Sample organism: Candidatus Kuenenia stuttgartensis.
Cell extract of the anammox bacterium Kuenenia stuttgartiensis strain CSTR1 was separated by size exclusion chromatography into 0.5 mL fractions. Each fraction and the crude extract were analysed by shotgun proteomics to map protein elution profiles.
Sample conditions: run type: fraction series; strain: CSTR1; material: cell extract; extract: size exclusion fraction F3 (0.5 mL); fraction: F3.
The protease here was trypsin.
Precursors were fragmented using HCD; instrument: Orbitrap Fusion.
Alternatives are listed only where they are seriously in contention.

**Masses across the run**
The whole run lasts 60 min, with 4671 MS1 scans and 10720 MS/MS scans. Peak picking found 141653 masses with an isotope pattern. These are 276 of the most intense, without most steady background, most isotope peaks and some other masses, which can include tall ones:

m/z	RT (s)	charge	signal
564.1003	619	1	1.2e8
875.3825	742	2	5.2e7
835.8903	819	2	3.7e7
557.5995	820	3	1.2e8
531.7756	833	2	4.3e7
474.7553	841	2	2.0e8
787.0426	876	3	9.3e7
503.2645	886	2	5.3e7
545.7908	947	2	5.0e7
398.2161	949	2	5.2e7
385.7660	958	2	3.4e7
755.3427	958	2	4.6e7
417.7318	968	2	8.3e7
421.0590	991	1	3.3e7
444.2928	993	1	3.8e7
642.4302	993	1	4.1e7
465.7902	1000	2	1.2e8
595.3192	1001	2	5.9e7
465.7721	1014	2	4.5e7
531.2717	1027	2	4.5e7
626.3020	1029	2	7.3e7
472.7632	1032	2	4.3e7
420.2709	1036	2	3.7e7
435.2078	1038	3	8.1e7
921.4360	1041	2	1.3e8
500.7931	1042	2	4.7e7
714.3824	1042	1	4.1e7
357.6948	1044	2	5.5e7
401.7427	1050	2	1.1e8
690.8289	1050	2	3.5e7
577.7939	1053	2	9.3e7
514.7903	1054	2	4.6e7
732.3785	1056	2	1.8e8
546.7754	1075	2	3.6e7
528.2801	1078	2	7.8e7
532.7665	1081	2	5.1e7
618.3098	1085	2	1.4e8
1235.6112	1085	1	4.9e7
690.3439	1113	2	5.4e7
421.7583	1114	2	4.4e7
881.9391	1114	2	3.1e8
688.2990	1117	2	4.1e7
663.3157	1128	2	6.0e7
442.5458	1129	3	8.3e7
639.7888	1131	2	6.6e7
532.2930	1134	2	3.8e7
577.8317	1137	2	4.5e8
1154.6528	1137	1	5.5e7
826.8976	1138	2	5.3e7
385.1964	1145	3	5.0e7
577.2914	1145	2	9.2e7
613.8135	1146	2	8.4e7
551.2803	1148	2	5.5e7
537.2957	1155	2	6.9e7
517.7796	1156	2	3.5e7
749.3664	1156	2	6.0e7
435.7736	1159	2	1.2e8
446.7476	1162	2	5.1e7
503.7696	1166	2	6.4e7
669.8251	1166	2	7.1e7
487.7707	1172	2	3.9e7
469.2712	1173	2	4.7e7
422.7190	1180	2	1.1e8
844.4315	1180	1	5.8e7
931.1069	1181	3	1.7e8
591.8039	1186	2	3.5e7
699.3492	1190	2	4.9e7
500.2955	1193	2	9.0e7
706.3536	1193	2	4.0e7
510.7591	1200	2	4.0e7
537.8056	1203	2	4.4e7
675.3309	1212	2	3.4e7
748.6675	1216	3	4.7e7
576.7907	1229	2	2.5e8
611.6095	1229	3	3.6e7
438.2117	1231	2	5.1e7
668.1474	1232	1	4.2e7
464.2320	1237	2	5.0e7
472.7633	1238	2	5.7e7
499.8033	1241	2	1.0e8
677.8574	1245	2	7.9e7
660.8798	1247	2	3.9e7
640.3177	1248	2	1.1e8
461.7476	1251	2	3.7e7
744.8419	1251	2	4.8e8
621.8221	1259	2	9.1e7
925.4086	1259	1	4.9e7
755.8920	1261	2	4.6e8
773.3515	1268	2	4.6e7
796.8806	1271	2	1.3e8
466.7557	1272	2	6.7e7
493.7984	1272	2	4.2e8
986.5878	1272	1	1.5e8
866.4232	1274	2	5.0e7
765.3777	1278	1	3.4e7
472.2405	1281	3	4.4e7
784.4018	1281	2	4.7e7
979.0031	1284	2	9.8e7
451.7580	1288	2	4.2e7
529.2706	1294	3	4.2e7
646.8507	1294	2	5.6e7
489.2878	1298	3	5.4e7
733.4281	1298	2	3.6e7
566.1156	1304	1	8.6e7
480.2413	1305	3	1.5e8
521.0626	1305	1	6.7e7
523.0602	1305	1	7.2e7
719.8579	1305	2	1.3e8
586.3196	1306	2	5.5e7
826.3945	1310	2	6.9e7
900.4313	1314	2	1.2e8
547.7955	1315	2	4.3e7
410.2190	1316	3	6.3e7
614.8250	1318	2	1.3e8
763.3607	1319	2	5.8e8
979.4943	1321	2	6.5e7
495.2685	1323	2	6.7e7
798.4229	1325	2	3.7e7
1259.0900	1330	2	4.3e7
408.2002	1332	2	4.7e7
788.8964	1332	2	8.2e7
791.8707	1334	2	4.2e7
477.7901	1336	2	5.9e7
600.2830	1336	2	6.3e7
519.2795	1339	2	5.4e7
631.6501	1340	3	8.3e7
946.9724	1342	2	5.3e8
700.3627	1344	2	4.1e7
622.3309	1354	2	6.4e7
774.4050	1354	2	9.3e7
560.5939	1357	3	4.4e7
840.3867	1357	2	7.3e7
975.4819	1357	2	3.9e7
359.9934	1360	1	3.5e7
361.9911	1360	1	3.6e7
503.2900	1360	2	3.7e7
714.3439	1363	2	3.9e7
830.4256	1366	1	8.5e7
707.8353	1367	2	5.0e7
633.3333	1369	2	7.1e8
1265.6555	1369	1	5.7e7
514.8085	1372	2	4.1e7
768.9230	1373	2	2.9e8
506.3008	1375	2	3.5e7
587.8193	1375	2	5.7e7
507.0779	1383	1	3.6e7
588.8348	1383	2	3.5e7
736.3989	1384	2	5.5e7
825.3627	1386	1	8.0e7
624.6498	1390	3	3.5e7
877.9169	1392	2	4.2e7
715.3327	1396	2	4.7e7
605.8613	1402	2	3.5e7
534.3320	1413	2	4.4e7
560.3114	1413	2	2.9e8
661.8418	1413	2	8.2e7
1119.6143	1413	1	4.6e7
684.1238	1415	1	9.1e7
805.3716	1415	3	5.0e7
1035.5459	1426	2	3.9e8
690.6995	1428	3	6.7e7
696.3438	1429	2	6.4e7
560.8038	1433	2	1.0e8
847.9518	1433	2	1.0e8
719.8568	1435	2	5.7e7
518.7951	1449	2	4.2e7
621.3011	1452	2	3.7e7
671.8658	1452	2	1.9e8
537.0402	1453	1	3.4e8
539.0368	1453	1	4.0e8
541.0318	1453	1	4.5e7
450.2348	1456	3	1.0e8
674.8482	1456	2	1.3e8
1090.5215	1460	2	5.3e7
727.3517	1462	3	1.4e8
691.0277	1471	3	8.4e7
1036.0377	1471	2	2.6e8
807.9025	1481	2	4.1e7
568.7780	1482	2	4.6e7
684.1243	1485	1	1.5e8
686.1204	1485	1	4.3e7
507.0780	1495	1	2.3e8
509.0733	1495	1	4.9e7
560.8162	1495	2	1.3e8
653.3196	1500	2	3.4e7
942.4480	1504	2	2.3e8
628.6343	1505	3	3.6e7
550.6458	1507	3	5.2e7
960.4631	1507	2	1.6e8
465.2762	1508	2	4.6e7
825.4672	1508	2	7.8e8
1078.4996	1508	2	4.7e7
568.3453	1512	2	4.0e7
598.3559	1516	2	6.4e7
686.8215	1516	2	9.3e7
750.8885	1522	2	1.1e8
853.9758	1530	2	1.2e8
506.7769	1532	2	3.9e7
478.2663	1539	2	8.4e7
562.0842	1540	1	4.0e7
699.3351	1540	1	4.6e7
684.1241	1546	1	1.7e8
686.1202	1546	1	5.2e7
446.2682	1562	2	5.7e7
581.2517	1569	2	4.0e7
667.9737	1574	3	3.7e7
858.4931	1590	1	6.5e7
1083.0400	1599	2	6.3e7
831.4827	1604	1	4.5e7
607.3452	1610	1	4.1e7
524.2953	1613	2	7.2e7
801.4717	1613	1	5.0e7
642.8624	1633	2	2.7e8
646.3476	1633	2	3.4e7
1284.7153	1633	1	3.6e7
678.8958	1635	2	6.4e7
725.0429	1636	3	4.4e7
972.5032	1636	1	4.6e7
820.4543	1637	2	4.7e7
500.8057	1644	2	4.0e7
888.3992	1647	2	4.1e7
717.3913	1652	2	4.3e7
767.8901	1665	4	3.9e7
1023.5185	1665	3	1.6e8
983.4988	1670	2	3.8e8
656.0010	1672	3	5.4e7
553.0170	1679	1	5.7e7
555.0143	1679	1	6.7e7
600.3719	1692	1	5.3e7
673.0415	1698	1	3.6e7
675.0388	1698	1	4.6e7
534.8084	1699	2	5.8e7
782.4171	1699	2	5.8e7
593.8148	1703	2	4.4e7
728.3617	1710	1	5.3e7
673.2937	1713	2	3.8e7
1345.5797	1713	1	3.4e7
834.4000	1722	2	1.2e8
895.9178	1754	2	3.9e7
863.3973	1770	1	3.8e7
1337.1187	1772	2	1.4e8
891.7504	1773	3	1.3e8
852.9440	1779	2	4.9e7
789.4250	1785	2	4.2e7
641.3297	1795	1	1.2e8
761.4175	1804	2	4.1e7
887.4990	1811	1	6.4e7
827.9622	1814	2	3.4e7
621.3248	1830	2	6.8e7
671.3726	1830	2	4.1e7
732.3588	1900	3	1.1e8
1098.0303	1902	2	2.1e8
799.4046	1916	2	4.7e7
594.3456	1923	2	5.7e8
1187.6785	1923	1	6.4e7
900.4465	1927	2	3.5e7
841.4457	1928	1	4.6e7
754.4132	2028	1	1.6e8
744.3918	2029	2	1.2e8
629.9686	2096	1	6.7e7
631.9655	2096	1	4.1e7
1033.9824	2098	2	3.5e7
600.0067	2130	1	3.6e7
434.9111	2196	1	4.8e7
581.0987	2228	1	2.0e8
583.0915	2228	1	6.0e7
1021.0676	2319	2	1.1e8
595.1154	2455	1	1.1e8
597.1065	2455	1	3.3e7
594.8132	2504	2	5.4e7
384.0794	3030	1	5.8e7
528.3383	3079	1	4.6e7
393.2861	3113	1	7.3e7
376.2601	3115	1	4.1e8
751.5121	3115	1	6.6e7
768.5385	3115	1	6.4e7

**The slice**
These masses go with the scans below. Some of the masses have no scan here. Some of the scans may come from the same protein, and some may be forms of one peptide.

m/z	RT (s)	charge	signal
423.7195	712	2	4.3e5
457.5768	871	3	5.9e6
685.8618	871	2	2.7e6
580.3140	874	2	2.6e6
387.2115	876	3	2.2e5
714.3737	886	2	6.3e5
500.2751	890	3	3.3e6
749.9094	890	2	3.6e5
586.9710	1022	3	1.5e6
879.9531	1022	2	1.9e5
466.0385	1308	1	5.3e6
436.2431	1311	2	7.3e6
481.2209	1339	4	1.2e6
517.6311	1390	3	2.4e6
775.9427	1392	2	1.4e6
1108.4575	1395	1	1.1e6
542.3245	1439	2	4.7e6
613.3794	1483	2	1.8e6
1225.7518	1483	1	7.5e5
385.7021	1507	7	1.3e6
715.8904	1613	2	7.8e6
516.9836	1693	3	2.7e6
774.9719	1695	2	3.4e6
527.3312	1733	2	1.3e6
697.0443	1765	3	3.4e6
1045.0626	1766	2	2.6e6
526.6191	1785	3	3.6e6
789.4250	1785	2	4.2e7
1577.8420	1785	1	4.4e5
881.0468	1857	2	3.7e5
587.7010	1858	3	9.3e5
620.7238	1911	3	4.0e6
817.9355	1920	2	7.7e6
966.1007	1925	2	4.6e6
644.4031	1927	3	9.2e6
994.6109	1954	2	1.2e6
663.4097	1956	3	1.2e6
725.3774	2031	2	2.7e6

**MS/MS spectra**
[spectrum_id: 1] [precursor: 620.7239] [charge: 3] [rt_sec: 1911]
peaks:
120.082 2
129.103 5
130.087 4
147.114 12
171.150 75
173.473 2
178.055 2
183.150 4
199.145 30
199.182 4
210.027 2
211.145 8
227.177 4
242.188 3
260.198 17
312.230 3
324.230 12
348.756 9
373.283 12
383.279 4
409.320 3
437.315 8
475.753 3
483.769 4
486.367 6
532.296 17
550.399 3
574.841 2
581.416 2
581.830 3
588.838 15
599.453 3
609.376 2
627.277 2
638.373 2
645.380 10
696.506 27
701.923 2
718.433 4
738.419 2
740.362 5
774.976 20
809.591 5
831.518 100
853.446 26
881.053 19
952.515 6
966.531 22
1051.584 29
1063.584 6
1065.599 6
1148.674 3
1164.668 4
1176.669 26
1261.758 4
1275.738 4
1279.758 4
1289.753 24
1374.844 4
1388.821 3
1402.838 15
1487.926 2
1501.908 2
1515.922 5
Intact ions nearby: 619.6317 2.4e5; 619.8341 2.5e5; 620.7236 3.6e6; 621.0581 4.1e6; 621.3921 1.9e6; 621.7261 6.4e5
Assignment: VVLLRPEEDIPLIIIK, 0.99
Fragment annotation: y1-H2O at 129.10; y1-NH3 at 130.09; y1 at 147.11; a2 at 171.15; internal IP-CO at 183.15; b2 at 199.15; internal LL-CO at 199.18; internal IP at 211.15; internal LL at 227.18; y2-H2O at 242.19; y2 at 260.20; b3 at 312.23; internal IPL at 324.23; y6²⁺ at 348.76; y3 at 373.28; internal LLR at 383.28; internal IPLI at 437.32; y4 at 486.37; internal PLIII at 550.40; b5 at 581.42; y5 at 599.45; y6 at 696.51; y12²⁺ at 718.43; y13²⁺ at 774.98; y7 at 809.59; y14²⁺ at 831.52; y15²⁺ at 881.05; b9 at 1051.58; b10 at 1164.67; y11-H2O at 1261.76; y11 at 1279.76

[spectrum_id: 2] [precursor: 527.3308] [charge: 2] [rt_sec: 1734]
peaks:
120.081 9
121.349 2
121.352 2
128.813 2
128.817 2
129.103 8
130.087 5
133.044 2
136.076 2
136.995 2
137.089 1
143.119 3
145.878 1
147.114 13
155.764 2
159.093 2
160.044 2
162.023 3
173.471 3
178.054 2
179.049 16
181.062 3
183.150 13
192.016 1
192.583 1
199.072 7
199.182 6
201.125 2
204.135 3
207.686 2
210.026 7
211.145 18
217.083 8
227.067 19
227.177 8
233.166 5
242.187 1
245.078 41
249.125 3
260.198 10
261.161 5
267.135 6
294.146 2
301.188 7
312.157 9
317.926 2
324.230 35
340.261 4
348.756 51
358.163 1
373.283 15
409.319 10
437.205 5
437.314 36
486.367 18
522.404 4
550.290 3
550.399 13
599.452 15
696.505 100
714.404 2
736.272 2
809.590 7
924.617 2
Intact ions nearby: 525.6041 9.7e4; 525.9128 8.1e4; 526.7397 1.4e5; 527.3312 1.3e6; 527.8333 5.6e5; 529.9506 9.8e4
Compared with scan 1, this peptide measures about 806.50 Da lighter. The peaks in common include scan 1's y1, y2, y3, y4, y5, y6, y6²⁺ and y7. Moved by the same mass: scan 1's b9 to 245.08 (b2 here), b10 to 358.16 (b3 here).
Assignment: EDIPLIIIK, 0.99
Fragment annotation: y1-H2O at 129.10; y1-NH3 at 130.09; y1 at 147.11; internal IP-CO at 183.15; internal LI-CO at 199.18; internal IP at 211.15; a2 at 217.08; b2-H2O at 227.07; internal LI at 227.18; y2-H2O at 242.19; b2 at 245.08; y2 at 260.20; internal IPL at 324.23; internal LII at 340.26; y6²⁺ at 348.76; b3 at 358.16; y3 at 373.28; b4-H2O at 437.21; internal IPLI at 437.31; y4 at 486.37; b5-H2O at 550.29; internal PLIII at 550.40; y5 at 599.45; y6 at 696.51; y7 at 809.59; y8 at 924.62

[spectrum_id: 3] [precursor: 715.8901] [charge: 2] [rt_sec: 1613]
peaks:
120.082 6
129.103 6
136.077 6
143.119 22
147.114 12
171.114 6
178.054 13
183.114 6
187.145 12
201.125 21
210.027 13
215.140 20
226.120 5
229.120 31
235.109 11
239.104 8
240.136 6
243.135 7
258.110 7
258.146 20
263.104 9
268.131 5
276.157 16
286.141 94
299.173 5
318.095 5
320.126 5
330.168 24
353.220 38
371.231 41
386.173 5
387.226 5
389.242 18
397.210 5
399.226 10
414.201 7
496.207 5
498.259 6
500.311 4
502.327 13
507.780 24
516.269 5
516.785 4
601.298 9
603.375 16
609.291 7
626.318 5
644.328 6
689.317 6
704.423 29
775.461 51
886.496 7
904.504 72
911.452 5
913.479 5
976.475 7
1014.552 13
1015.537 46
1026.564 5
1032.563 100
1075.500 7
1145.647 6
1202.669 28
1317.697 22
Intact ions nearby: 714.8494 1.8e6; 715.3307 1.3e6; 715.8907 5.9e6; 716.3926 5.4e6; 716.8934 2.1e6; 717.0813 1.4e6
Assignment: IDGIQEATTLIEK, 0.99
Fragment annotation: y1-H2O at 129.10; internal GI-CO at 143.12; y1 at 147.11; internal GI at 171.11; internal TL-CO at 187.15; a2 at 201.13; internal TL at 215.14; b2 at 229.12; internal IE at 243.14; internal QE at 258.11; a3 at 258.15; b3-H2O at 268.13; y2 at 276.16; b3 at 286.14; internal GIQ at 299.17; y3-H2O at 371.23; internal ATTL at 387.23; y3 at 389.24; b4 at 399.23; internal DGIQ at 414.20; y4 at 502.33; y9-H2O²⁺ at 507.78; y9²⁺ at 516.79; y5 at 603.38; y6 at 704.42; y7 at 775.46; y8-H2O at 886.50; y8 at 904.50; b9-H2O at 911.45; y9-H2O at 1014.55; y9-NH3 at 1015.54; y9 at 1032.56; y10 at 1145.65; y11 at 1202.67; y12 at 1317.70

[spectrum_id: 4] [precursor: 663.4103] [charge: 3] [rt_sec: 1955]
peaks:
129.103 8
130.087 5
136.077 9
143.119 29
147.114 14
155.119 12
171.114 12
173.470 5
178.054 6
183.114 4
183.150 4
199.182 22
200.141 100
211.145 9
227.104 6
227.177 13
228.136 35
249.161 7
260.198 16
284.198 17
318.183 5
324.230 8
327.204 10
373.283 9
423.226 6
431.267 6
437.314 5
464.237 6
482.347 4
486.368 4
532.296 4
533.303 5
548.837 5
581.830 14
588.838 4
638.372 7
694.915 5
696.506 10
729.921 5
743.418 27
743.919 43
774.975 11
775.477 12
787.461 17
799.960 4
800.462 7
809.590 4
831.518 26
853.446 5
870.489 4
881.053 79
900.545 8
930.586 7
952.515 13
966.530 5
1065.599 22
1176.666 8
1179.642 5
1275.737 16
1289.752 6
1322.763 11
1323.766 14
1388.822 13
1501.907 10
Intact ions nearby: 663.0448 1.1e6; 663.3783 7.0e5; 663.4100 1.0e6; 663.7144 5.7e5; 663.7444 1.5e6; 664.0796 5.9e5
Compared with scan 1, this peptide measures about 128.06 Da heavier. Shared peaks include that scan's y2, y3, y4, y6, y7, y13²⁺, y14²⁺ and y15²⁺. Moved by the same mass: that scan's b2 to 327.20 (b3 here), b9 to 1179.64 (b10 here).
Assignment: [Carbamidomethyl]-AVVLLRPEEDIPLIIIK, 0.85
Fragment annotation: y1-H2O at 129.10; y1-NH3 at 130.09; y1 at 147.11; internal IP-CO at 183.15; internal LL-CO at 199.18; a2 at 200.14; internal IP at 211.15; internal PE at 227.10; internal LL at 227.18; b2 at 228.14; y2 at 260.20; internal IPL at 324.23; b3 at 327.20; y3 at 373.28; internal IPLI at 437.31; internal VLLR at 482.35; y4 at 486.37; y6 at 696.51; b13-NH3²⁺ at 743.42; b13-NH3²⁺ isotope at 743.92; y13²⁺ at 774.98; y13²⁺ isotope at 775.48; b14-NH3²⁺ at 799.96; b14-NH3²⁺ isotope at 800.46; y7 at 809.59; y14²⁺ at 831.52; y15²⁺ at 881.05; y16²⁺ at 930.59; b10 at 1179.64

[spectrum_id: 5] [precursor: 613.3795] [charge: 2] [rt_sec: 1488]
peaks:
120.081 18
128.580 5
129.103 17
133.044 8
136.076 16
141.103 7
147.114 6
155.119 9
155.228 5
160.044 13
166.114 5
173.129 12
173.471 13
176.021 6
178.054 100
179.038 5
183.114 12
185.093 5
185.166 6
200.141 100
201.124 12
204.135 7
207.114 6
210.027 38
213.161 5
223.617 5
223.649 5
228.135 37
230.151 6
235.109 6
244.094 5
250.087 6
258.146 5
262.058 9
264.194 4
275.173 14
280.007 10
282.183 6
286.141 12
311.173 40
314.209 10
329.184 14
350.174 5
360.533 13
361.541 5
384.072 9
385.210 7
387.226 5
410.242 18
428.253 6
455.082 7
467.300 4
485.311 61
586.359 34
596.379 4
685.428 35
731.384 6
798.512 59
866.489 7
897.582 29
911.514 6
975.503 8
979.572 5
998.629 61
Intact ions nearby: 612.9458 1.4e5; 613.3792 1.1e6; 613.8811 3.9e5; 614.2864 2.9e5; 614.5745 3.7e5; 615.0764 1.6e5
Assignment: NITVIVTPIAGK, 0.99
Fragment annotation: y1-H2O at 129.10; y1 at 147.11; internal TV-CO at 173.13; internal TV-H2O at 183.11; internal VI-CO at 185.17; a2 at 200.14; internal TV at 201.12; y2 at 204.14; internal VI at 213.16; b2 at 228.14; y3-NH3 at 258.15; y3 at 275.17; internal PIA at 282.18; b3-H2O at 311.17; internal ITV at 314.21; b3 at 329.18; b4-H2O at 410.24; b4 at 428.25; y5 at 485.31; y6 at 586.36; y7 at 685.43; y8 at 798.51; y9 at 897.58; y10 at 998.63

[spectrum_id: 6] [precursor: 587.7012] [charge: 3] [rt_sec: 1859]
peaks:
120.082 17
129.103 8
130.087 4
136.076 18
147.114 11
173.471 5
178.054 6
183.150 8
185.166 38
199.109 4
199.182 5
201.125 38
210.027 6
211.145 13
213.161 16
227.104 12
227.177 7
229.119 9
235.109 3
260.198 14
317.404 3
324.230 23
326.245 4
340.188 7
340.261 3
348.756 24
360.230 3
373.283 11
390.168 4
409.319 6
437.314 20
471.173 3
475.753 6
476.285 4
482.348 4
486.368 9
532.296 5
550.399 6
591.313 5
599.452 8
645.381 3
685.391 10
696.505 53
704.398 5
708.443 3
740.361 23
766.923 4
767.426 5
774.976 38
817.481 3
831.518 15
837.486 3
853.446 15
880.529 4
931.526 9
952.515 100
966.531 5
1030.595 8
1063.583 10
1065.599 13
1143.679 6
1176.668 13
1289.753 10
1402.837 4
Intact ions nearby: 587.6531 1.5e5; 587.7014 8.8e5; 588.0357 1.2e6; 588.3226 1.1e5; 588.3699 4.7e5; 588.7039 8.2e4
Against scan 1, this peptide measures about 99.07 Da lighter. The peaks in common include scan 1's y2, y3, y4, y5, y6, y6²⁺, y13²⁺ and y14²⁺. Shifted by that mass: scan 1's b3 to 213.16 (b2 here), b5 to 482.35 (b4 here), b9 to 952.52 (b8 here), b10 to 1065.60 (b9 here).
Assignment: VLLRPEEDIPLIIIK, 0.99
Fragment annotation: y1-H2O at 129.10; y1-NH3 at 130.09; y1 at 147.11; internal IP-CO at 183.15; a2 at 185.17; internal PE-CO at 199.11; internal LL-CO at 199.18; internal DI-CO at 201.13; internal IP at 211.15; b2 at 213.16; internal PE at 227.10; internal LL at 227.18; internal DI at 229.12; y2 at 260.20; internal IPL at 324.23; b3 at 326.25; internal LII at 340.26; y6²⁺ at 348.76; y3 at 373.28; internal IPLI at 437.31; internal PEED at 471.17; b4 at 482.35; y4 at 486.37; internal PLIII at 550.40; y5 at 599.45; y6 at 696.51; b6 at 708.44; y13²⁺ at 774.98; y14²⁺ at 831.52; b7 at 837.49; b8 at 952.52; b9 at 1065.60

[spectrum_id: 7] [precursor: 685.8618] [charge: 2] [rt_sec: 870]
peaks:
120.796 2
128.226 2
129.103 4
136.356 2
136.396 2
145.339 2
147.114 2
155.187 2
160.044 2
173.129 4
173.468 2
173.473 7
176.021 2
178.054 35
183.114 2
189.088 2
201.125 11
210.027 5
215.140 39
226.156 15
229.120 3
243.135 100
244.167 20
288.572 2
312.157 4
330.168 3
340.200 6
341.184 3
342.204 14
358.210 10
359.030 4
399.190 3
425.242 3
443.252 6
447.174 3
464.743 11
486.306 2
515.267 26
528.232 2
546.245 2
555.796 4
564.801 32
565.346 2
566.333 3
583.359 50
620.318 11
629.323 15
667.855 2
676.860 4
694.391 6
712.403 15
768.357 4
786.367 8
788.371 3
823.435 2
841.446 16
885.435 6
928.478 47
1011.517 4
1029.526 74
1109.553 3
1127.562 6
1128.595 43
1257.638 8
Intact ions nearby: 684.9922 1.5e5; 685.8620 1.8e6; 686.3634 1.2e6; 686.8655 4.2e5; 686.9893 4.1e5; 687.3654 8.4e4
Assignment: IEVTSEEPKNPK, 0.99
Fragment annotation: y1-H2O at 129.10; y1 at 147.11; internal VT-CO at 173.13; internal VT-H2O at 183.11; internal TS at 189.09; internal VT at 201.13; a2 at 215.14; y2-H2O at 226.16; internal EV at 229.12; b2 at 243.14; y2 at 244.17; internal EVT-H2O at 312.16; internal EVT at 330.17; y3-H2O at 340.20; y3-NH3 at 341.18; b3 at 342.20; y3 at 358.21; b4-H2O at 425.24; b4 at 443.25; internal TSEE at 447.17; y8²⁺ at 464.74; y4 at 486.31; y9²⁺ at 515.27; y10-H2O²⁺ at 555.80; y10²⁺ at 564.80; y5-NH3 at 566.33; y5 at 583.36; y11-H2O²⁺ at 620.32; y11²⁺ at 629.32; p-H2O²⁺ at 676.86; y6-H2O at 694.39; y6 at 712.40; b7 at 788.37; y7-H2O at 823.44; y7 at 841.45; y8 at 928.48; y9-H2O at 1011.52; y9 at 1029.53; b10-H2O at 1109.55; b10 at 1127.56; y10 at 1128.60; y11 at 1257.64

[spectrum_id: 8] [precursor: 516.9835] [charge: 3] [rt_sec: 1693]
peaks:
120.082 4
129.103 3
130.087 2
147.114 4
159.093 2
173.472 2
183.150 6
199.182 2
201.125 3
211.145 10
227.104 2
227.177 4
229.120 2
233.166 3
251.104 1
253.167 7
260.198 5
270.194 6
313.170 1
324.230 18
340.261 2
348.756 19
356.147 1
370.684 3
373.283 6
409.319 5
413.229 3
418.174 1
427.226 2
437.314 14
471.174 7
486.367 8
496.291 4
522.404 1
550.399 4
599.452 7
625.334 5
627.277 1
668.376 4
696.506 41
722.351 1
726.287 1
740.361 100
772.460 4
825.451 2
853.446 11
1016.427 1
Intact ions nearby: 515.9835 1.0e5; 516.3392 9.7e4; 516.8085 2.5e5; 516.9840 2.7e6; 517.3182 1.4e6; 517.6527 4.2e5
Relative to scan 6, the neutral mass is about 212.15 Da lighter. The peaks in common include that scan's y1, y2, y3, y4, y5, y6 and y6²⁺. Shifted by that mass: that scan's b4 to 270.19 (b2 here), b6 to 496.29 (b4 here), b7 to 625.33 (b5 here), b8 to 740.36 (b6 here), b9 to 853.45 (b7 here).
Assignment: LRPEEDIPLIIIK, 0.99
Fragment annotation: y1-H2O at 129.10; y1-NH3 at 130.09; y1 at 147.11; internal IP-CO at 183.15; internal LI-CO at 199.18; internal DI-CO at 201.13; internal IP at 211.15; internal PE at 227.10; internal LI at 227.18; internal DI at 229.12; b2-NH3 at 253.17; y2 at 260.20; b2 at 270.19; b5²⁺ at 313.17; internal IPL at 324.23; internal LII at 340.26; y6²⁺ at 348.76; internal PEE at 356.15; b6²⁺ at 370.68; y3 at 373.28; b7²⁺ at 427.23; internal IPLI at 437.31; internal PEED at 471.17; y4 at 486.37; b4 at 496.29; internal PLIII at 550.40; y5 at 599.45; b5 at 625.33; y6 at 696.51; b6-H2O at 722.35; b6 at 740.36; a7 at 825.45; b7 at 853.45

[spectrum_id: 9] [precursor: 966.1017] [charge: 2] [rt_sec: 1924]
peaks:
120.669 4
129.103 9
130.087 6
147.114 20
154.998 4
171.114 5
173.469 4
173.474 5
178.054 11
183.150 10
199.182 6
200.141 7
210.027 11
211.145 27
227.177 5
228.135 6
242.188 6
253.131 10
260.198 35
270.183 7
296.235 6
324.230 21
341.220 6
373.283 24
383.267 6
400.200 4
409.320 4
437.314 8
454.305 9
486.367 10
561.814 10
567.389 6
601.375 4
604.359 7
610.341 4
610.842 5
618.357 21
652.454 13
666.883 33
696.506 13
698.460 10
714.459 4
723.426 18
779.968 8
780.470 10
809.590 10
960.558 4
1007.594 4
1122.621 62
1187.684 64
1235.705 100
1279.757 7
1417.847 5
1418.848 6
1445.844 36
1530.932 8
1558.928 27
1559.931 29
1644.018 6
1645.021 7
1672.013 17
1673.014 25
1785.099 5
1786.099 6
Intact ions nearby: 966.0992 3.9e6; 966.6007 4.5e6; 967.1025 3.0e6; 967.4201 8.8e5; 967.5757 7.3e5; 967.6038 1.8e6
Compared with scan 4, the neutral mass is about 57.02 Da lighter. The peaks in common include that scan's y1, y2, y3, y4, y6 and y7. Shifted by that mass: that scan's b2 to 171.11, b3 to 270.18, b10 to 1122.62.
Assignment: AVVLLRPEEDIPLIIIK, 0.99
Fragment annotation: y1-H2O at 129.10; y1-NH3 at 130.09; y1 at 147.11; b2 at 171.11; internal IP-CO at 183.15; internal LL-CO at 199.18; internal IP at 211.15; internal LL at 227.18; a3 at 242.19; y2 at 260.20; b3 at 270.18; internal IPL at 324.23; y3 at 373.28; b4 at 383.27; internal IPLI at 437.31; y4 at 486.37; b10²⁺ at 561.81; b11²⁺ at 618.36; b6 at 652.45; b12²⁺ at 666.88; y6 at 696.51; b13²⁺ at 723.43; b14²⁺ at 779.97; b14²⁺ isotope at 780.47; y7 at 809.59; b9 at 1007.59; b10 at 1122.62; b11 at 1235.71; y11 at 1279.76; y12-H2O at 1417.85; y12-H2O isotope at 1418.85; b13 at 1445.84; y13-H2O at 1530.93; b14 at 1558.93; b14 isotope at 1559.93; y14-H2O at 1644.02; y14-H2O isotope at 1645.02; b15 at 1672.01; b15 isotope at 1673.01; b16 at 1785.10; b16 isotope at 1786.10

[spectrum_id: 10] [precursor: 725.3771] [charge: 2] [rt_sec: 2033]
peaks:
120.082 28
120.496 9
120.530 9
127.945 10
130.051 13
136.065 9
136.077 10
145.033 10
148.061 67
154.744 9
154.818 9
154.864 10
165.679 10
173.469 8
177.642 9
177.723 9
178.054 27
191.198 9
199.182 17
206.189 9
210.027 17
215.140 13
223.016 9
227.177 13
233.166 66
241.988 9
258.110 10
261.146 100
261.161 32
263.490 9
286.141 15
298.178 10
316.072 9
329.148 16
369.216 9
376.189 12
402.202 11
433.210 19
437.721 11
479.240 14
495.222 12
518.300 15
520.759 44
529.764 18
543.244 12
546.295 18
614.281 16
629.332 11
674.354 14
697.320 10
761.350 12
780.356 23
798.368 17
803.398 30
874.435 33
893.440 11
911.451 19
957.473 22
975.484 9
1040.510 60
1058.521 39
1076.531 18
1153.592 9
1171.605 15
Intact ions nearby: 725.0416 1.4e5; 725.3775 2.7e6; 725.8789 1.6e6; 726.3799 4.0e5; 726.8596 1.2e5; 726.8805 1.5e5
Assignment: FIDGIQEATTLIE, 0.99
Fragment annotation: immonium F at 120.08; y1-H2O at 130.05; y1 at 148.06; internal LI-CO at 199.18; internal TL at 215.14; internal LI at 227.18; a2 at 233.17; internal QE at 258.11; y2 at 261.15; b2 at 261.16; internal IDG at 286.14; internal QEA at 329.15; b3 at 376.19; b4 at 433.21; a5 at 518.30; b5 at 546.30; b6 at 674.35; b7 at 803.40; b8 at 874.44; b9-H2O at 957.47; b9 at 975.48; b10-H2O at 1058.52; b10 at 1076.53; b11-H2O at 1171.61

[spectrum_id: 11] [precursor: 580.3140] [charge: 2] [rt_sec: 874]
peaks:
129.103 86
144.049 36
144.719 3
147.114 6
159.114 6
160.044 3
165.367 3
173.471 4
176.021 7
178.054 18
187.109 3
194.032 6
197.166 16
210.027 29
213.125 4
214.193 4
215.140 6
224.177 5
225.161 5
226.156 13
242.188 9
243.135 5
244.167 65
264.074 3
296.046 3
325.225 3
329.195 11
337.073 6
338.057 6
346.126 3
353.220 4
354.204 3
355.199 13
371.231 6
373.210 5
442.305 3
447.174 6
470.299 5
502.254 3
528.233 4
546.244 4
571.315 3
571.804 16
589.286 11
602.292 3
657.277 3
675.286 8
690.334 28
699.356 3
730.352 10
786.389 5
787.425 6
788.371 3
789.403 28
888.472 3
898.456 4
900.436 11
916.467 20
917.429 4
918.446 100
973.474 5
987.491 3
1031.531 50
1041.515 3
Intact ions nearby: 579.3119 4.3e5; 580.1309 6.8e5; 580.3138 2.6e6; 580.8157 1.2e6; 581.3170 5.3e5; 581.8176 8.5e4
Assignment: KIEVTSEEPK, 0.99
Fragment annotation: y1-H2O at 129.10; y1 at 147.11; a2 at 214.19; internal IE-CO at 215.14; b2-H2O at 224.18; b2-NH3 at 225.16; y2-H2O at 226.16; b2 at 242.19; internal IE at 243.14; y2 at 244.17; internal SEE at 346.13; b3-H2O at 353.22; b3-NH3 at 354.20; y3-H2O at 355.20; b3 at 371.23; y3 at 373.21; a4 at 442.31; internal TSEE at 447.17; b4 at 470.30; y4 at 502.25; p-H2O²⁺ at 571.32; p-NH3²⁺ at 571.80; y5 at 589.29; y6 at 690.33; b7 at 787.43; y7 at 789.40; a8 at 888.47; b8-H2O at 898.46; y8-H2O at 900.44; b8 at 916.47; y8 at 918.45; y9 at 1031.53
Probably mixed in: SVGSVGAGTDPGR, charge 2, m/z 580.29; its peaks: b2 at 187.11; y3 at 329.20; y6 at 602.29; y8 at 730.35; y11 at 973.47

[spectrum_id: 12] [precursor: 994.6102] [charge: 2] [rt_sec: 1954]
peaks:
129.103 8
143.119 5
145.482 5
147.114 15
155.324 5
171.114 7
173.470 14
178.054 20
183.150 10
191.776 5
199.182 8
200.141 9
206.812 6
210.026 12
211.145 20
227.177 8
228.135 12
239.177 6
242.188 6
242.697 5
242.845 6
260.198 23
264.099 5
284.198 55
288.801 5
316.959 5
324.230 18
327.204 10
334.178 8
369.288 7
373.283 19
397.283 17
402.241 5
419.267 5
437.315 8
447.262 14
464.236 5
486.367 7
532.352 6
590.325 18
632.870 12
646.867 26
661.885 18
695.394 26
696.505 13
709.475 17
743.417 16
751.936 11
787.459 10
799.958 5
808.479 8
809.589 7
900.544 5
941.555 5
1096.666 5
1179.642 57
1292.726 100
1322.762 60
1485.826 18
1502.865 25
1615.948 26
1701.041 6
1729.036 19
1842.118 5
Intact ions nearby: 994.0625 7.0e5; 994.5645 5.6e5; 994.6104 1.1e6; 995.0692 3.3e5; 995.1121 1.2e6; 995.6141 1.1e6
Assignment: [Carbamidomethyl]-AVVLLRPEEDIPLIIIK, 0.30
Fragment annotation: y1-H2O at 129.10; y1 at 147.11; internal IP-CO at 183.15; internal LL-CO at 199.18; a2 at 200.14; internal IP at 211.15; internal LL at 227.18; b2 at 228.14; y2-H2O at 242.19; y2 at 260.20; internal IPL at 324.23; b3 at 327.20; y3 at 373.28; internal IPLI at 437.32; y4 at 486.37; b10²⁺ at 590.33; b11²⁺ at 646.87; b12²⁺ at 695.39; y6 at 696.51; b6 at 709.48; b13-NH3²⁺ at 743.42; b13²⁺ at 751.94; b14-NH3²⁺ at 799.96; b14²⁺ at 808.48; y7 at 809.59; b10 at 1179.64; b11 at 1292.73; b13-NH3 at 1485.83; b13 at 1502.87; b14 at 1615.95; a15 at 1701.04; b15 at 1729.04; b16 at 1842.12

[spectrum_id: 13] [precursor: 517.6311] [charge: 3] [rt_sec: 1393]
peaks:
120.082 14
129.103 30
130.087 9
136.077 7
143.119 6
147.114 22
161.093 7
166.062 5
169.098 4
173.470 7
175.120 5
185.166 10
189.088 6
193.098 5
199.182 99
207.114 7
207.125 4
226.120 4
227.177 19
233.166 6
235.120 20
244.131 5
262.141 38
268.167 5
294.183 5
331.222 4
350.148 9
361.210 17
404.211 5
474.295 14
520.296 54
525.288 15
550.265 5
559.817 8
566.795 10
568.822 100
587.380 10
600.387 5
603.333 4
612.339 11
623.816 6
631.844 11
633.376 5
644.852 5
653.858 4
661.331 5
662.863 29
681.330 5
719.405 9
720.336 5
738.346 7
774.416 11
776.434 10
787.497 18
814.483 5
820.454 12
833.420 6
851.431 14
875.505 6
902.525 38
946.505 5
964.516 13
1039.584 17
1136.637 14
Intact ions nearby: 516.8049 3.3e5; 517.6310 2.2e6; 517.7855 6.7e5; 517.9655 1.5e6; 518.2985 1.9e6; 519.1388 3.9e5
Assignment: LITSPHDSIILVDK, 0.99
Fragment annotation: y1-H2O at 129.10; y1-NH3 at 130.09; y1 at 147.11; internal TS-CO at 161.09; internal TS at 189.09; a2 at 199.18; internal PH-CO at 207.13; b2 at 227.18; internal PH at 235.12; y2-H2O at 244.13; y2 at 262.14; internal PHD at 350.15; y3 at 361.21; y4 at 474.30; y9²⁺ at 520.30; internal PHDSI at 550.27; y10-H2O²⁺ at 559.82; y10²⁺ at 568.82; y5 at 587.38; y11-H2O²⁺ at 603.33; y11²⁺ at 612.34; y12-H2O²⁺ at 653.86; y12²⁺ at 662.86; y13²⁺ at 719.41; y7 at 787.50; b8-H2O at 833.42; b8 at 851.43; y8 at 902.53; b9-H2O at 946.51; b9 at 964.52; y9 at 1039.58; y10 at 1136.64

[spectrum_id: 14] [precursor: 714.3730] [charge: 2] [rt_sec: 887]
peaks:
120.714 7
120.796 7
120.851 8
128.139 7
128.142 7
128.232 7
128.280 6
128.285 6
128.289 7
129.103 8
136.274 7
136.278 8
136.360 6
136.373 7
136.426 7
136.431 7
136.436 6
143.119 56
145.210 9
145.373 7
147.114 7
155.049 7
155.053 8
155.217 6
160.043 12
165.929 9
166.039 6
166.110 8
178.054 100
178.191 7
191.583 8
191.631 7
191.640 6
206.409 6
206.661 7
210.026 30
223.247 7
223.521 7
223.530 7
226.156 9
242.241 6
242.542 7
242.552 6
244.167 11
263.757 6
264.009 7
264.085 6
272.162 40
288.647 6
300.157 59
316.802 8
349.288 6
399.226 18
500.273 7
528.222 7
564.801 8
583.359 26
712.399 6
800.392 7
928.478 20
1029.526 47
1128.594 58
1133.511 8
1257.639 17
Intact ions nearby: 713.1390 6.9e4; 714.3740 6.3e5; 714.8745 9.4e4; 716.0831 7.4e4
Compared with scan 7, this peptide measures about 57.02 Da heavier. Recurring here: that scan's y2, y5, y6, y8, y9, y10, y10²⁺ and y11. Shifted by that mass: that scan's b2 to 300.16, b3 to 399.23, b4 to 500.27.
Assignment: [Carbamidomethyl]-IEVTSEEPKNPK, 0.65
Fragment annotation: y1-H2O at 129.10; a1 at 143.12; y1 at 147.11; y2-H2O at 226.16; y2 at 244.17; a2 at 272.16; b2 at 300.16; b3 at 399.23; b4 at 500.27; y10²⁺ at 564.80; y5 at 583.36; y6 at 712.40; y8 at 928.48; y9 at 1029.53; y10 at 1128.59; y11 at 1257.64

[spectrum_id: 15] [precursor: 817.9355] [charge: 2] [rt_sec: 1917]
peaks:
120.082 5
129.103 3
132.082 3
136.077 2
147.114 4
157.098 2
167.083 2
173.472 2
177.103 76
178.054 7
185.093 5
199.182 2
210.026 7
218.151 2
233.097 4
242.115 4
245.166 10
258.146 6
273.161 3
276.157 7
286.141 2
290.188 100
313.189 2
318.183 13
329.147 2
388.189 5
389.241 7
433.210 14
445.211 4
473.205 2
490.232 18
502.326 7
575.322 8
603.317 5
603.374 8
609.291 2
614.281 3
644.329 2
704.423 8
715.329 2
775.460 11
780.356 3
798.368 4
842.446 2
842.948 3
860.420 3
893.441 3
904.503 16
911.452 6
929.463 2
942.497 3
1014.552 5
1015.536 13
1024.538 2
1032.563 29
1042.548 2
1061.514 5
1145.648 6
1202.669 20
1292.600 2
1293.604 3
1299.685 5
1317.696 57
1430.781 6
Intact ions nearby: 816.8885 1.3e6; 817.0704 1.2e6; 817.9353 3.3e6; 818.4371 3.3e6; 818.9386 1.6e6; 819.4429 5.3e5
Compared with scan 3, this peptide measures about 204.09 Da heavier. The peaks in common include that scan's y5, y6, y7, y8, y9, y10, y11 and y12. Shifted by that mass: that scan's b2 to 433.21 (b3 here), b3 to 490.23 (b4 here), b4 to 603.32 (b5 here).
Assignment: [Carbamidomethyl]-FIDGIQEATTLIEK, 0.80
Fragment annotation: immonium F at 120.08; y1-H2O at 129.10; y1 at 147.11; a1 at 177.10; y2-H2O at 258.15; y2 at 276.16; internal IDG at 286.14; a2 at 290.19; b2 at 318.18; internal QEA at 329.15; y3 at 389.24; b3 at 433.21; b4 at 490.23; y4 at 502.33; a5 at 575.32; b5 at 603.32; y5 at 603.37; y6 at 704.42; y7 at 775.46; b7 at 860.42; y8 at 904.50; y9-H2O at 1014.55; y9-NH3 at 1015.54; y9 at 1032.56; y10 at 1145.65; y11 at 1202.67; y12-H2O at 1299.69; y12 at 1317.70; y13 at 1430.78

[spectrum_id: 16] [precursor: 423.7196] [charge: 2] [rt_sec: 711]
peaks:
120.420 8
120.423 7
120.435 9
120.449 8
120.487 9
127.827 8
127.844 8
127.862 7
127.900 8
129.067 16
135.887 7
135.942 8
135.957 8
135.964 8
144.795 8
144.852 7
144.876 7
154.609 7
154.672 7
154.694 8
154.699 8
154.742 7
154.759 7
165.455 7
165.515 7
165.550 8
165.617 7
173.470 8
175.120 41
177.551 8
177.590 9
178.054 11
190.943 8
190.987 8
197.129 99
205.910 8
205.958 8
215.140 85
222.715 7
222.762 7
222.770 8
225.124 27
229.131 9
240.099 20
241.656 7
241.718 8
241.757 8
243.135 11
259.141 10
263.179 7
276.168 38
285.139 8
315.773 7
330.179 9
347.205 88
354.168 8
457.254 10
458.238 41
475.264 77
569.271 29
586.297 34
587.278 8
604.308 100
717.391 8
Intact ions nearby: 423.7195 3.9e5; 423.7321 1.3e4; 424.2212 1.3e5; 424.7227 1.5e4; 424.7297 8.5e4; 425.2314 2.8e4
Assignment: ELEQATR, 0.99
Fragment annotation: y1 at 175.12; a2 at 215.14; b2-H2O at 225.12; y4-H2O²⁺ at 229.13; b2 at 243.14; y2-NH3 at 259.14; y2 at 276.17; y3-NH3 at 330.18; y3 at 347.21; b3-H2O at 354.17; y4-H2O at 457.25; y4-NH3 at 458.24; y4 at 475.26; y5-H2O at 586.30; y5-NH3 at 587.28; y5 at 604.31; y6 at 717.39

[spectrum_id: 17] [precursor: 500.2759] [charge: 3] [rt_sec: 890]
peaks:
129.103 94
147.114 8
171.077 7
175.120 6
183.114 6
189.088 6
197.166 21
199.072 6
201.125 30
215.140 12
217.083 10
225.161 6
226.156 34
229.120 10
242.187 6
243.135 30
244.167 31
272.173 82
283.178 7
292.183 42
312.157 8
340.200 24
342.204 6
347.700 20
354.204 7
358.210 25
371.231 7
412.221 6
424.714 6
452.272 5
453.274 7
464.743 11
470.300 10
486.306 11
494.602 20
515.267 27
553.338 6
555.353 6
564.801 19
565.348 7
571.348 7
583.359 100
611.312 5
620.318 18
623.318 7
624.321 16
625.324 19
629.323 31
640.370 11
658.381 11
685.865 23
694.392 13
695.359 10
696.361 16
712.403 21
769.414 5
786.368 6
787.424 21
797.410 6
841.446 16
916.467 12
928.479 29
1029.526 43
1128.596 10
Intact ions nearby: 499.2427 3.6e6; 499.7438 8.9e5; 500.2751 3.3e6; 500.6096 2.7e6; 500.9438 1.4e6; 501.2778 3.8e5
Against scan 7, this peptide measures about 128.10 Da heavier. Recurring here: scan 7's y7, y8, y8²⁺, y9, y9²⁺, y10, y10²⁺ and y11²⁺. Shifted by that mass: scan 7's b2 to 371.23 (b3 here), b3 to 470.30 (b4 here), b4 to 571.35 (b5 here), b7 to 916.47 (b8 here).
Assignment: KIEVTSEEPKNPK, 0.99
Fragment annotation: y1-H2O at 129.10; y1 at 147.11; internal TS-H2O at 171.08; internal VT-H2O at 183.11; internal TS at 189.09; internal SE-H2O at 199.07; internal VT at 201.13; internal IE-CO at 215.14; internal SE at 217.08; b2-NH3 at 225.16; y2-H2O at 226.16; internal EV at 229.12; b2 at 242.19; internal IE at 243.14; y2 at 244.17; y5²⁺ at 292.18; y3-H2O at 340.20; internal IEV at 342.20; y6-H2O²⁺ at 347.70; b3-NH3 at 354.20; y3 at 358.21; b3 at 371.23; y7-H2O²⁺ at 412.22; b4-NH3 at 453.27; y8²⁺ at 464.74; b4 at 470.30; y4 at 486.31; p-NH3³⁺ at 494.60; y9²⁺ at 515.27; b5-H2O at 553.34; y10²⁺ at 564.80; b5 at 571.35; y5 at 583.36; y11-H2O²⁺ at 620.32; y11²⁺ at 629.32; b6-H2O at 640.37; b6 at 658.38; y12²⁺ at 685.87; y6-H2O at 694.39; y6 at 712.40; b7-H2O at 769.41; b7 at 787.42; y7 at 841.45; b8 at 916.47; y8 at 928.48; y9 at 1029.53; y10 at 1128.60

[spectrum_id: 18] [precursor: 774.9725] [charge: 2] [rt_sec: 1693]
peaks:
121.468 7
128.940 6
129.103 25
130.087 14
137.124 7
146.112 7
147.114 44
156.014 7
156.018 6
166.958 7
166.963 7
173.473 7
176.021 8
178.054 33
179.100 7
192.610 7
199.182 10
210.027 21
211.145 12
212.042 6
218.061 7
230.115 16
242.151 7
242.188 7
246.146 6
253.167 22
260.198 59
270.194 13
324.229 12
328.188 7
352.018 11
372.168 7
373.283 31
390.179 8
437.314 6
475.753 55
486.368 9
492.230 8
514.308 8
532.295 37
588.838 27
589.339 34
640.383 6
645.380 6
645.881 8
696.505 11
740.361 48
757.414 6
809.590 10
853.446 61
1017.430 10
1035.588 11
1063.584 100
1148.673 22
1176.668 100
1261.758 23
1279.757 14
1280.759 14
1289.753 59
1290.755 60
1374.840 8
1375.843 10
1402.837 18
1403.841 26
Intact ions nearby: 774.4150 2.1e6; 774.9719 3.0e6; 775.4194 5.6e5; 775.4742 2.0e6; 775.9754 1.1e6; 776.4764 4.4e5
Same neutral mass as scan 8, in a different charge state and at about the same time. The peaks in common include scan 8's b2, b6, b7, y1, y2, y3, y4 and y6.
Assignment: LRPEEDIPLIIIK, 0.99
Fragment annotation: y1-H2O at 129.10; y1-NH3 at 130.09; y1 at 147.11; internal IP at 211.15; y2-H2O at 242.19; b2-NH3 at 253.17; y2 at 260.20; b2 at 270.19; internal IPL at 324.23; y3 at 373.28; internal IPLI at 437.31; b8²⁺ at 475.75; y4 at 486.37; b9²⁺ at 532.30; b10²⁺ at 588.84; b10²⁺ isotope at 589.34; y11²⁺ at 640.38; b11²⁺ at 645.38; b11²⁺ isotope at 645.88; y6 at 696.51; b6 at 740.36; y7 at 809.59; b7 at 853.45; a9 at 1035.59; b9 at 1063.58; a10 at 1148.67; b10 at 1176.67; y11-H2O at 1261.76; y11 at 1279.76; y11 isotope at 1280.76; b11 at 1289.75; b11 isotope at 1290.76; a12 at 1374.84; a12 isotope at 1375.84; b12 at 1402.84; b12 isotope at 1403.84

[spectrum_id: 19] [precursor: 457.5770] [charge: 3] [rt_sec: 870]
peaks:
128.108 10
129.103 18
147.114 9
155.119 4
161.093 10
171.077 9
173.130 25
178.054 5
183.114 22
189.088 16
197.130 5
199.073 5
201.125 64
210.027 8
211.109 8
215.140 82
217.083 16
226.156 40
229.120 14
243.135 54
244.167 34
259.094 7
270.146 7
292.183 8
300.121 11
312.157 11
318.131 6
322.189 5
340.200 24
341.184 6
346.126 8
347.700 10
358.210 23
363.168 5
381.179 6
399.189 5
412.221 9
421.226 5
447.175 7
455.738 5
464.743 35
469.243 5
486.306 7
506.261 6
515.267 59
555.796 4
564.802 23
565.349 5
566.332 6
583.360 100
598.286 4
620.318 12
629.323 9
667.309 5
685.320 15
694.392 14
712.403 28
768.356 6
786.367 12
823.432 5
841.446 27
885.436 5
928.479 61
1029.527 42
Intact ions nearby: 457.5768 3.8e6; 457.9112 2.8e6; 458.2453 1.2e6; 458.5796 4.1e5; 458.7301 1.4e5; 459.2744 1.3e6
The same neutral mass as scan 7, in a different charge state and at about the same time. Recurring here: that scan's y6, y7, y8, y8²⁺, y9, y9²⁺, y10²⁺ and y11²⁺.
Assignment: IEVTSEEPKNPK, 0.99
Fragment annotation: y1-H2O at 129.10; y1 at 147.11; internal TS-CO at 161.09; internal TS-H2O at 171.08; internal VT-CO at 173.13; internal VT-H2O at 183.11; internal TS at 189.09; internal SE-H2O at 199.07; internal VT at 201.13; internal EV-H2O at 211.11; a2 at 215.14; internal SE at 217.08; y2-H2O at 226.16; internal EV at 229.12; b2 at 243.14; y2 at 244.17; internal EE at 259.09; y5²⁺ at 292.18; internal TSE-H2O at 300.12; internal TSE at 318.13; y3-H2O at 340.20; y3-NH3 at 341.18; internal SEE at 346.13; y6-H2O²⁺ at 347.70; y3 at 358.21; y7-H2O²⁺ at 412.22; y7²⁺ at 421.23; internal TSEE at 447.18; y8-H2O²⁺ at 455.74; y8²⁺ at 464.74; internal EPKN at 469.24; y4 at 486.31; y9-H2O²⁺ at 506.26; y9²⁺ at 515.27; y10-H2O²⁺ at 555.80; y10²⁺ at 564.80; y5-NH3 at 566.33; y5 at 583.36; y11-H2O²⁺ at 620.32; y11²⁺ at 629.32; y6-H2O at 694.39; y6 at 712.40; y7-H2O at 823.43; y7 at 841.45; y8 at 928.48; y9 at 1029.53

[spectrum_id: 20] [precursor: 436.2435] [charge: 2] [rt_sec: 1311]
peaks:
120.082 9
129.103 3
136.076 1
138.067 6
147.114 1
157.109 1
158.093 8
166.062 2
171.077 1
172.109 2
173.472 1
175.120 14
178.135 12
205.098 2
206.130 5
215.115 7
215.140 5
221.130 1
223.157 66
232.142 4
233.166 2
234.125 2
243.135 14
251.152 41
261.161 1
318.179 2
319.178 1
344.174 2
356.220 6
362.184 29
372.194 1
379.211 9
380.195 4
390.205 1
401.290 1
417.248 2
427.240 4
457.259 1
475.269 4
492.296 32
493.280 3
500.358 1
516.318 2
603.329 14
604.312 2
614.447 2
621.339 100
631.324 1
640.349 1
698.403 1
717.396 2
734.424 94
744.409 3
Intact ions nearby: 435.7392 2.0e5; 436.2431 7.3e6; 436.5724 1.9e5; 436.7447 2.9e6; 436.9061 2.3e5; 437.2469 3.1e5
Assignment: HLELFGR, 0.99
Fragment annotation: immonium F at 120.08; y1-H2O at 157.11; y1-NH3 at 158.09; y1 at 175.12; internal FG at 205.10; y2-NH3 at 215.12; internal LE-CO at 215.14; a2 at 223.16; y2 at 232.14; internal LF-CO at 233.17; internal LE at 243.14; b2 at 251.15; internal LF at 261.16; internal LEL at 356.22; b3-H2O at 362.18; internal ELF-H2O at 372.19; y3 at 379.21; b3 at 380.20; internal ELF at 390.21; p-H2O²⁺ at 427.24; b4-H2O at 475.27; y4 at 492.30; b4 at 493.28; y5-H2O at 603.33; y5-NH3 at 604.31; y5 at 621.34; b5 at 640.35; y6-NH3 at 717.40; y6 at 734.42

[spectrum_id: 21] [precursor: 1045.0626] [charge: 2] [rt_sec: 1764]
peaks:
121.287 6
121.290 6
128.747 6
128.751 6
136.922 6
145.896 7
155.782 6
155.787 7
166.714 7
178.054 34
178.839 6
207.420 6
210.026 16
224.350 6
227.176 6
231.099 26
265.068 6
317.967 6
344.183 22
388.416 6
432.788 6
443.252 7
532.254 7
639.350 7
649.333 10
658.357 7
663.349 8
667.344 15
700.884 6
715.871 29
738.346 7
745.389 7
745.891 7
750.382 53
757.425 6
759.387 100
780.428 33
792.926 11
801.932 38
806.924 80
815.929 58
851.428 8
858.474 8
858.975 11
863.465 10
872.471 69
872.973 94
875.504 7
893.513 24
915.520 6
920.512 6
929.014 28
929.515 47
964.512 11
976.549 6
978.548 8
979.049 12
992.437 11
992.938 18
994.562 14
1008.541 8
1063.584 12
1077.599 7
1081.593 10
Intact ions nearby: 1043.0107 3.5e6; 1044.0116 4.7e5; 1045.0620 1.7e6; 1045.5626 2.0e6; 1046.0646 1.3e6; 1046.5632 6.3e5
Assignment: TEIVSHLITSPHDSIILVD, 0.99
Fragment annotation: internal LI at 227.18; b2 at 231.10; b3 at 344.18; b4 at 443.25; a6 at 639.35; b6-H2O at 649.33; b12²⁺ at 658.36; internal PHDSII at 663.35; b6 at 667.34; b13²⁺ at 715.87; b14-H2O²⁺ at 750.38; b14²⁺ at 759.39; b7 at 780.43; b15-H2O²⁺ at 806.92; b15²⁺ at 815.93; b16-H2O²⁺ at 863.47; b16²⁺ at 872.47; b16²⁺ isotope at 872.97; b8-H2O at 875.50; b8 at 893.51; b17²⁺ at 929.01; b17²⁺ isotope at 929.52; b9-H2O at 976.55; b18²⁺ at 978.55; b18²⁺ isotope at 979.05; b9 at 994.56; y9 at 1008.54; b10-H2O at 1063.58; b10 at 1081.59

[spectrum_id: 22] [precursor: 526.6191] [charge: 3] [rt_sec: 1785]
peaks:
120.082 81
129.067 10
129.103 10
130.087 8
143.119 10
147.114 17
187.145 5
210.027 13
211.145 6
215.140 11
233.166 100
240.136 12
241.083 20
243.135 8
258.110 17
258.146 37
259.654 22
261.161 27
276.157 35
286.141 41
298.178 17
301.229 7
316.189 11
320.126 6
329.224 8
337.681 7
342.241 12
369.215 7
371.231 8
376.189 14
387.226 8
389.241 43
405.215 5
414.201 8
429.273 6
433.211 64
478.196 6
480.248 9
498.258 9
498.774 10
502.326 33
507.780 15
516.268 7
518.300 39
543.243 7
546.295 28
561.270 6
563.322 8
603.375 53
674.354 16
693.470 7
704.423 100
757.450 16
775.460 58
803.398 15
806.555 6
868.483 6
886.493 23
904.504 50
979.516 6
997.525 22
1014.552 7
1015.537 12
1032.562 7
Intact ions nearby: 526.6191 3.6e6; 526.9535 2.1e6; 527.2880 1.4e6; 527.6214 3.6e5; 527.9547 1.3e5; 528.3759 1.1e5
Against scan 10, this peptide measures about 128.10 Da heavier. Recurring here: that scan's b2, b3, b4, b5, b6 and b7. Moved by the same mass: scan 10's y1 to 276.16 (y2 here), y2 to 389.24 (y3 here).
Assignment: FIDGIQEATTLIEK, 0.99
Fragment annotation: immonium F at 120.08; y1-H2O at 129.10; y1-NH3 at 130.09; y1 at 147.11; internal TL-CO at 187.15; internal TL at 215.14; a2 at 233.17; internal IE at 243.14; internal QE at 258.11; y2-H2O at 258.15; b2 at 261.16; y2 at 276.16; internal IDG at 286.14; internal TTL-H2O at 298.18; internal TTL at 316.19; y3-H2O at 371.23; b3 at 376.19; internal ATTL at 387.23; y3 at 389.24; a4 at 405.22; internal DGIQ at 414.20; internal TTLI at 429.27; b4 at 433.21; y4 at 502.33; y9-H2O²⁺ at 507.78; a5 at 518.30; b5 at 546.30; y5 at 603.38; b6 at 674.35; y6 at 704.42; y7-H2O at 757.45; y7 at 775.46; b7 at 803.40; y8-H2O at 886.49; y8 at 904.50; y9-H2O at 1014.55; y9-NH3 at 1015.54; y9 at 1032.56

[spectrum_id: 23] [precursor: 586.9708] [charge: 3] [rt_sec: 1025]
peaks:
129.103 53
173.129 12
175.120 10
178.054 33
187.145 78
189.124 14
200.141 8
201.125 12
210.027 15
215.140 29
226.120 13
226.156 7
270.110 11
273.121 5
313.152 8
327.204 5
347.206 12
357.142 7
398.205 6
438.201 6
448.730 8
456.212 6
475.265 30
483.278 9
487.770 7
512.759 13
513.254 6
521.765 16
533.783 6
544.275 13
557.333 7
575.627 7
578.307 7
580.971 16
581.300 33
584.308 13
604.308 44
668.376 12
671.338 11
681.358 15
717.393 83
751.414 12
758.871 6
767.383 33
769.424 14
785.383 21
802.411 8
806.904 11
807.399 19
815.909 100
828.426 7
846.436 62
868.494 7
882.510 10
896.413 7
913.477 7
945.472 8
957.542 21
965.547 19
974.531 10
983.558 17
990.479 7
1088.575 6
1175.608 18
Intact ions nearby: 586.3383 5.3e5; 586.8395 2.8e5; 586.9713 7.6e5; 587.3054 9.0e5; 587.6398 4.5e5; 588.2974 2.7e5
Against scan 16, the neutral mass is about 912.47 Da heavier. The peaks in common include that scan's y1, y3, y4, y5 and y6.
Assignment: KPGDSVSNKELEQATR, 0.99
Fragment annotation: y1 at 175.12; b2 at 226.16; internal PGD at 270.11; y3 at 347.21; internal PGDS at 357.14; b4 at 398.21; b9-NH3²⁺ at 448.73; internal PGDSV at 456.21; y4 at 475.27; y8²⁺ at 487.77; b10-H2O²⁺ at 512.76; b10-NH3²⁺ at 513.25; b10²⁺ at 521.77; y15³⁺ at 544.28; b11²⁺ at 578.31; p-H2O³⁺ at 580.97; p-NH3³⁺ at 581.30; b6 at 584.31; y5 at 604.31; b7 at 671.34; y12²⁺ at 681.36; y6 at 717.39; y14-NH3²⁺ at 758.87; y14²⁺ at 767.38; b8 at 785.38; y15-H2O²⁺ at 806.90; y15-NH3²⁺ at 807.40; y15²⁺ at 815.91; y7-H2O at 828.43; y7 at 846.44; b9 at 913.48; y8 at 974.53; y9 at 1088.58; y10 at 1175.61

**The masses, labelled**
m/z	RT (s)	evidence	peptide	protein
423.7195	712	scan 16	ELEQATR	CBS domain-containing protein (Q1Q3V8)
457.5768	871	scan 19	IEVTSEEPKNPK	CBS domain-containing protein (Q1Q3V8)
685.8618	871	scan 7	IEVTSEEPKNPK	CBS domain-containing protein (Q1Q3V8)
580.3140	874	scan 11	KIEVTSEEPK	CBS domain-containing protein (Q1Q3V8)
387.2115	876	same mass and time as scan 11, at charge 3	KIEVTSEEPK	CBS domain-containing protein (Q1Q3V8)
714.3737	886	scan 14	[Carbamidomethyl]-IEVTSEEPKNPK (uncertain)	CBS domain-containing protein (Q1Q3V8), if the peptide is right
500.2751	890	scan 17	KIEVTSEEPKNPK	CBS domain-containing protein (Q1Q3V8)
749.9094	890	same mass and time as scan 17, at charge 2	KIEVTSEEPKNPK	CBS domain-containing protein (Q1Q3V8)
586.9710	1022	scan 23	KPGDSVSNKELEQATR	CBS domain-containing protein (Q1Q3V8)
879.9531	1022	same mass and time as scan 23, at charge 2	KPGDSVSNKELEQATR	CBS domain-containing protein (Q1Q3V8)
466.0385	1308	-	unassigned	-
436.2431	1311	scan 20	HLELFGR	CBS domain-containing protein (Q1Q3V8)
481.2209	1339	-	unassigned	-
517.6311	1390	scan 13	LITSPHDSIILVDK	CBS domain-containing protein (Q1Q3V8)
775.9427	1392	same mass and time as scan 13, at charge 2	LITSPHDSIILVDK	CBS domain-containing protein (Q1Q3V8)
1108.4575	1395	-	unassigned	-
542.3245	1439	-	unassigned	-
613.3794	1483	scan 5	NITVIVTPIAGK	CBS domain-containing protein (Q1Q3V8)
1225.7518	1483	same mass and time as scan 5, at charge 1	NITVIVTPIAGK	CBS domain-containing protein (Q1Q3V8)
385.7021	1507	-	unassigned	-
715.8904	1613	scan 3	IDGIQEATTLIEK	CBS domain-containing protein (Q1Q3V8)
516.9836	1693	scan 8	LRPEEDIPLIIIK	CBS domain-containing protein (Q1Q3V8)
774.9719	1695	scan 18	LRPEEDIPLIIIK	CBS domain-containing protein (Q1Q3V8)
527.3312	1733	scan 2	EDIPLIIIK	CBS domain-containing protein (Q1Q3V8)
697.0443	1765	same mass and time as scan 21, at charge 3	TEIVSHLITSPHDSIILVD	CBS domain-containing protein (Q1Q3V8)
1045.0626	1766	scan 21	TEIVSHLITSPHDSIILVD	CBS domain-containing protein (Q1Q3V8)
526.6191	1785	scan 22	FIDGIQEATTLIEK	CBS domain-containing protein (Q1Q3V8)
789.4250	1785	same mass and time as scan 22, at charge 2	FIDGIQEATTLIEK	CBS domain-containing protein (Q1Q3V8)
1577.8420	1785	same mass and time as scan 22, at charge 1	FIDGIQEATTLIEK	CBS domain-containing protein (Q1Q3V8)
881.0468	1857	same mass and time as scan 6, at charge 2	VLLRPEEDIPLIIIK	CBS domain-containing protein (Q1Q3V8)
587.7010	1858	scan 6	VLLRPEEDIPLIIIK	CBS domain-containing protein (Q1Q3V8)
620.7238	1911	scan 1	VVLLRPEEDIPLIIIK	CBS domain-containing protein (Q1Q3V8)
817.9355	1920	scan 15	[Carbamidomethyl]-FIDGIQEATTLIEK (uncertain)	CBS domain-containing protein (Q1Q3V8), if the peptide is right
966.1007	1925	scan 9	AVVLLRPEEDIPLIIIK	CBS domain-containing protein (Q1Q3V8)
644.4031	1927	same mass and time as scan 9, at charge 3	AVVLLRPEEDIPLIIIK	CBS domain-containing protein (Q1Q3V8)
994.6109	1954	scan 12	[Carbamidomethyl]-AVVLLRPEEDIPLIIIK (only a guess)	CBS domain-containing protein (Q1Q3V8), if the peptide is right
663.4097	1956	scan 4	[Carbamidomethyl]-AVVLLRPEEDIPLIIIK	CBS domain-containing protein (Q1Q3V8)
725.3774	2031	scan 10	FIDGIQEATTLIE	CBS domain-containing protein (Q1Q3V8)

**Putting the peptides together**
- Scans 1, 2, 3, 4, 5, 6, 7, 8, 9, 10, 11, 13, 16, 17, 18, 19, 20, 21, 22 and 23: 17 peptides of CBS domain-containing protein (kuste3937, Q1Q3V8, Kuenenia stuttgartiensis). These scans cover residues 243-262, 278-317, 327-339, 346-357 and 368-381 of its 396 residues. Scans 12, 14 and 15 may belong here too.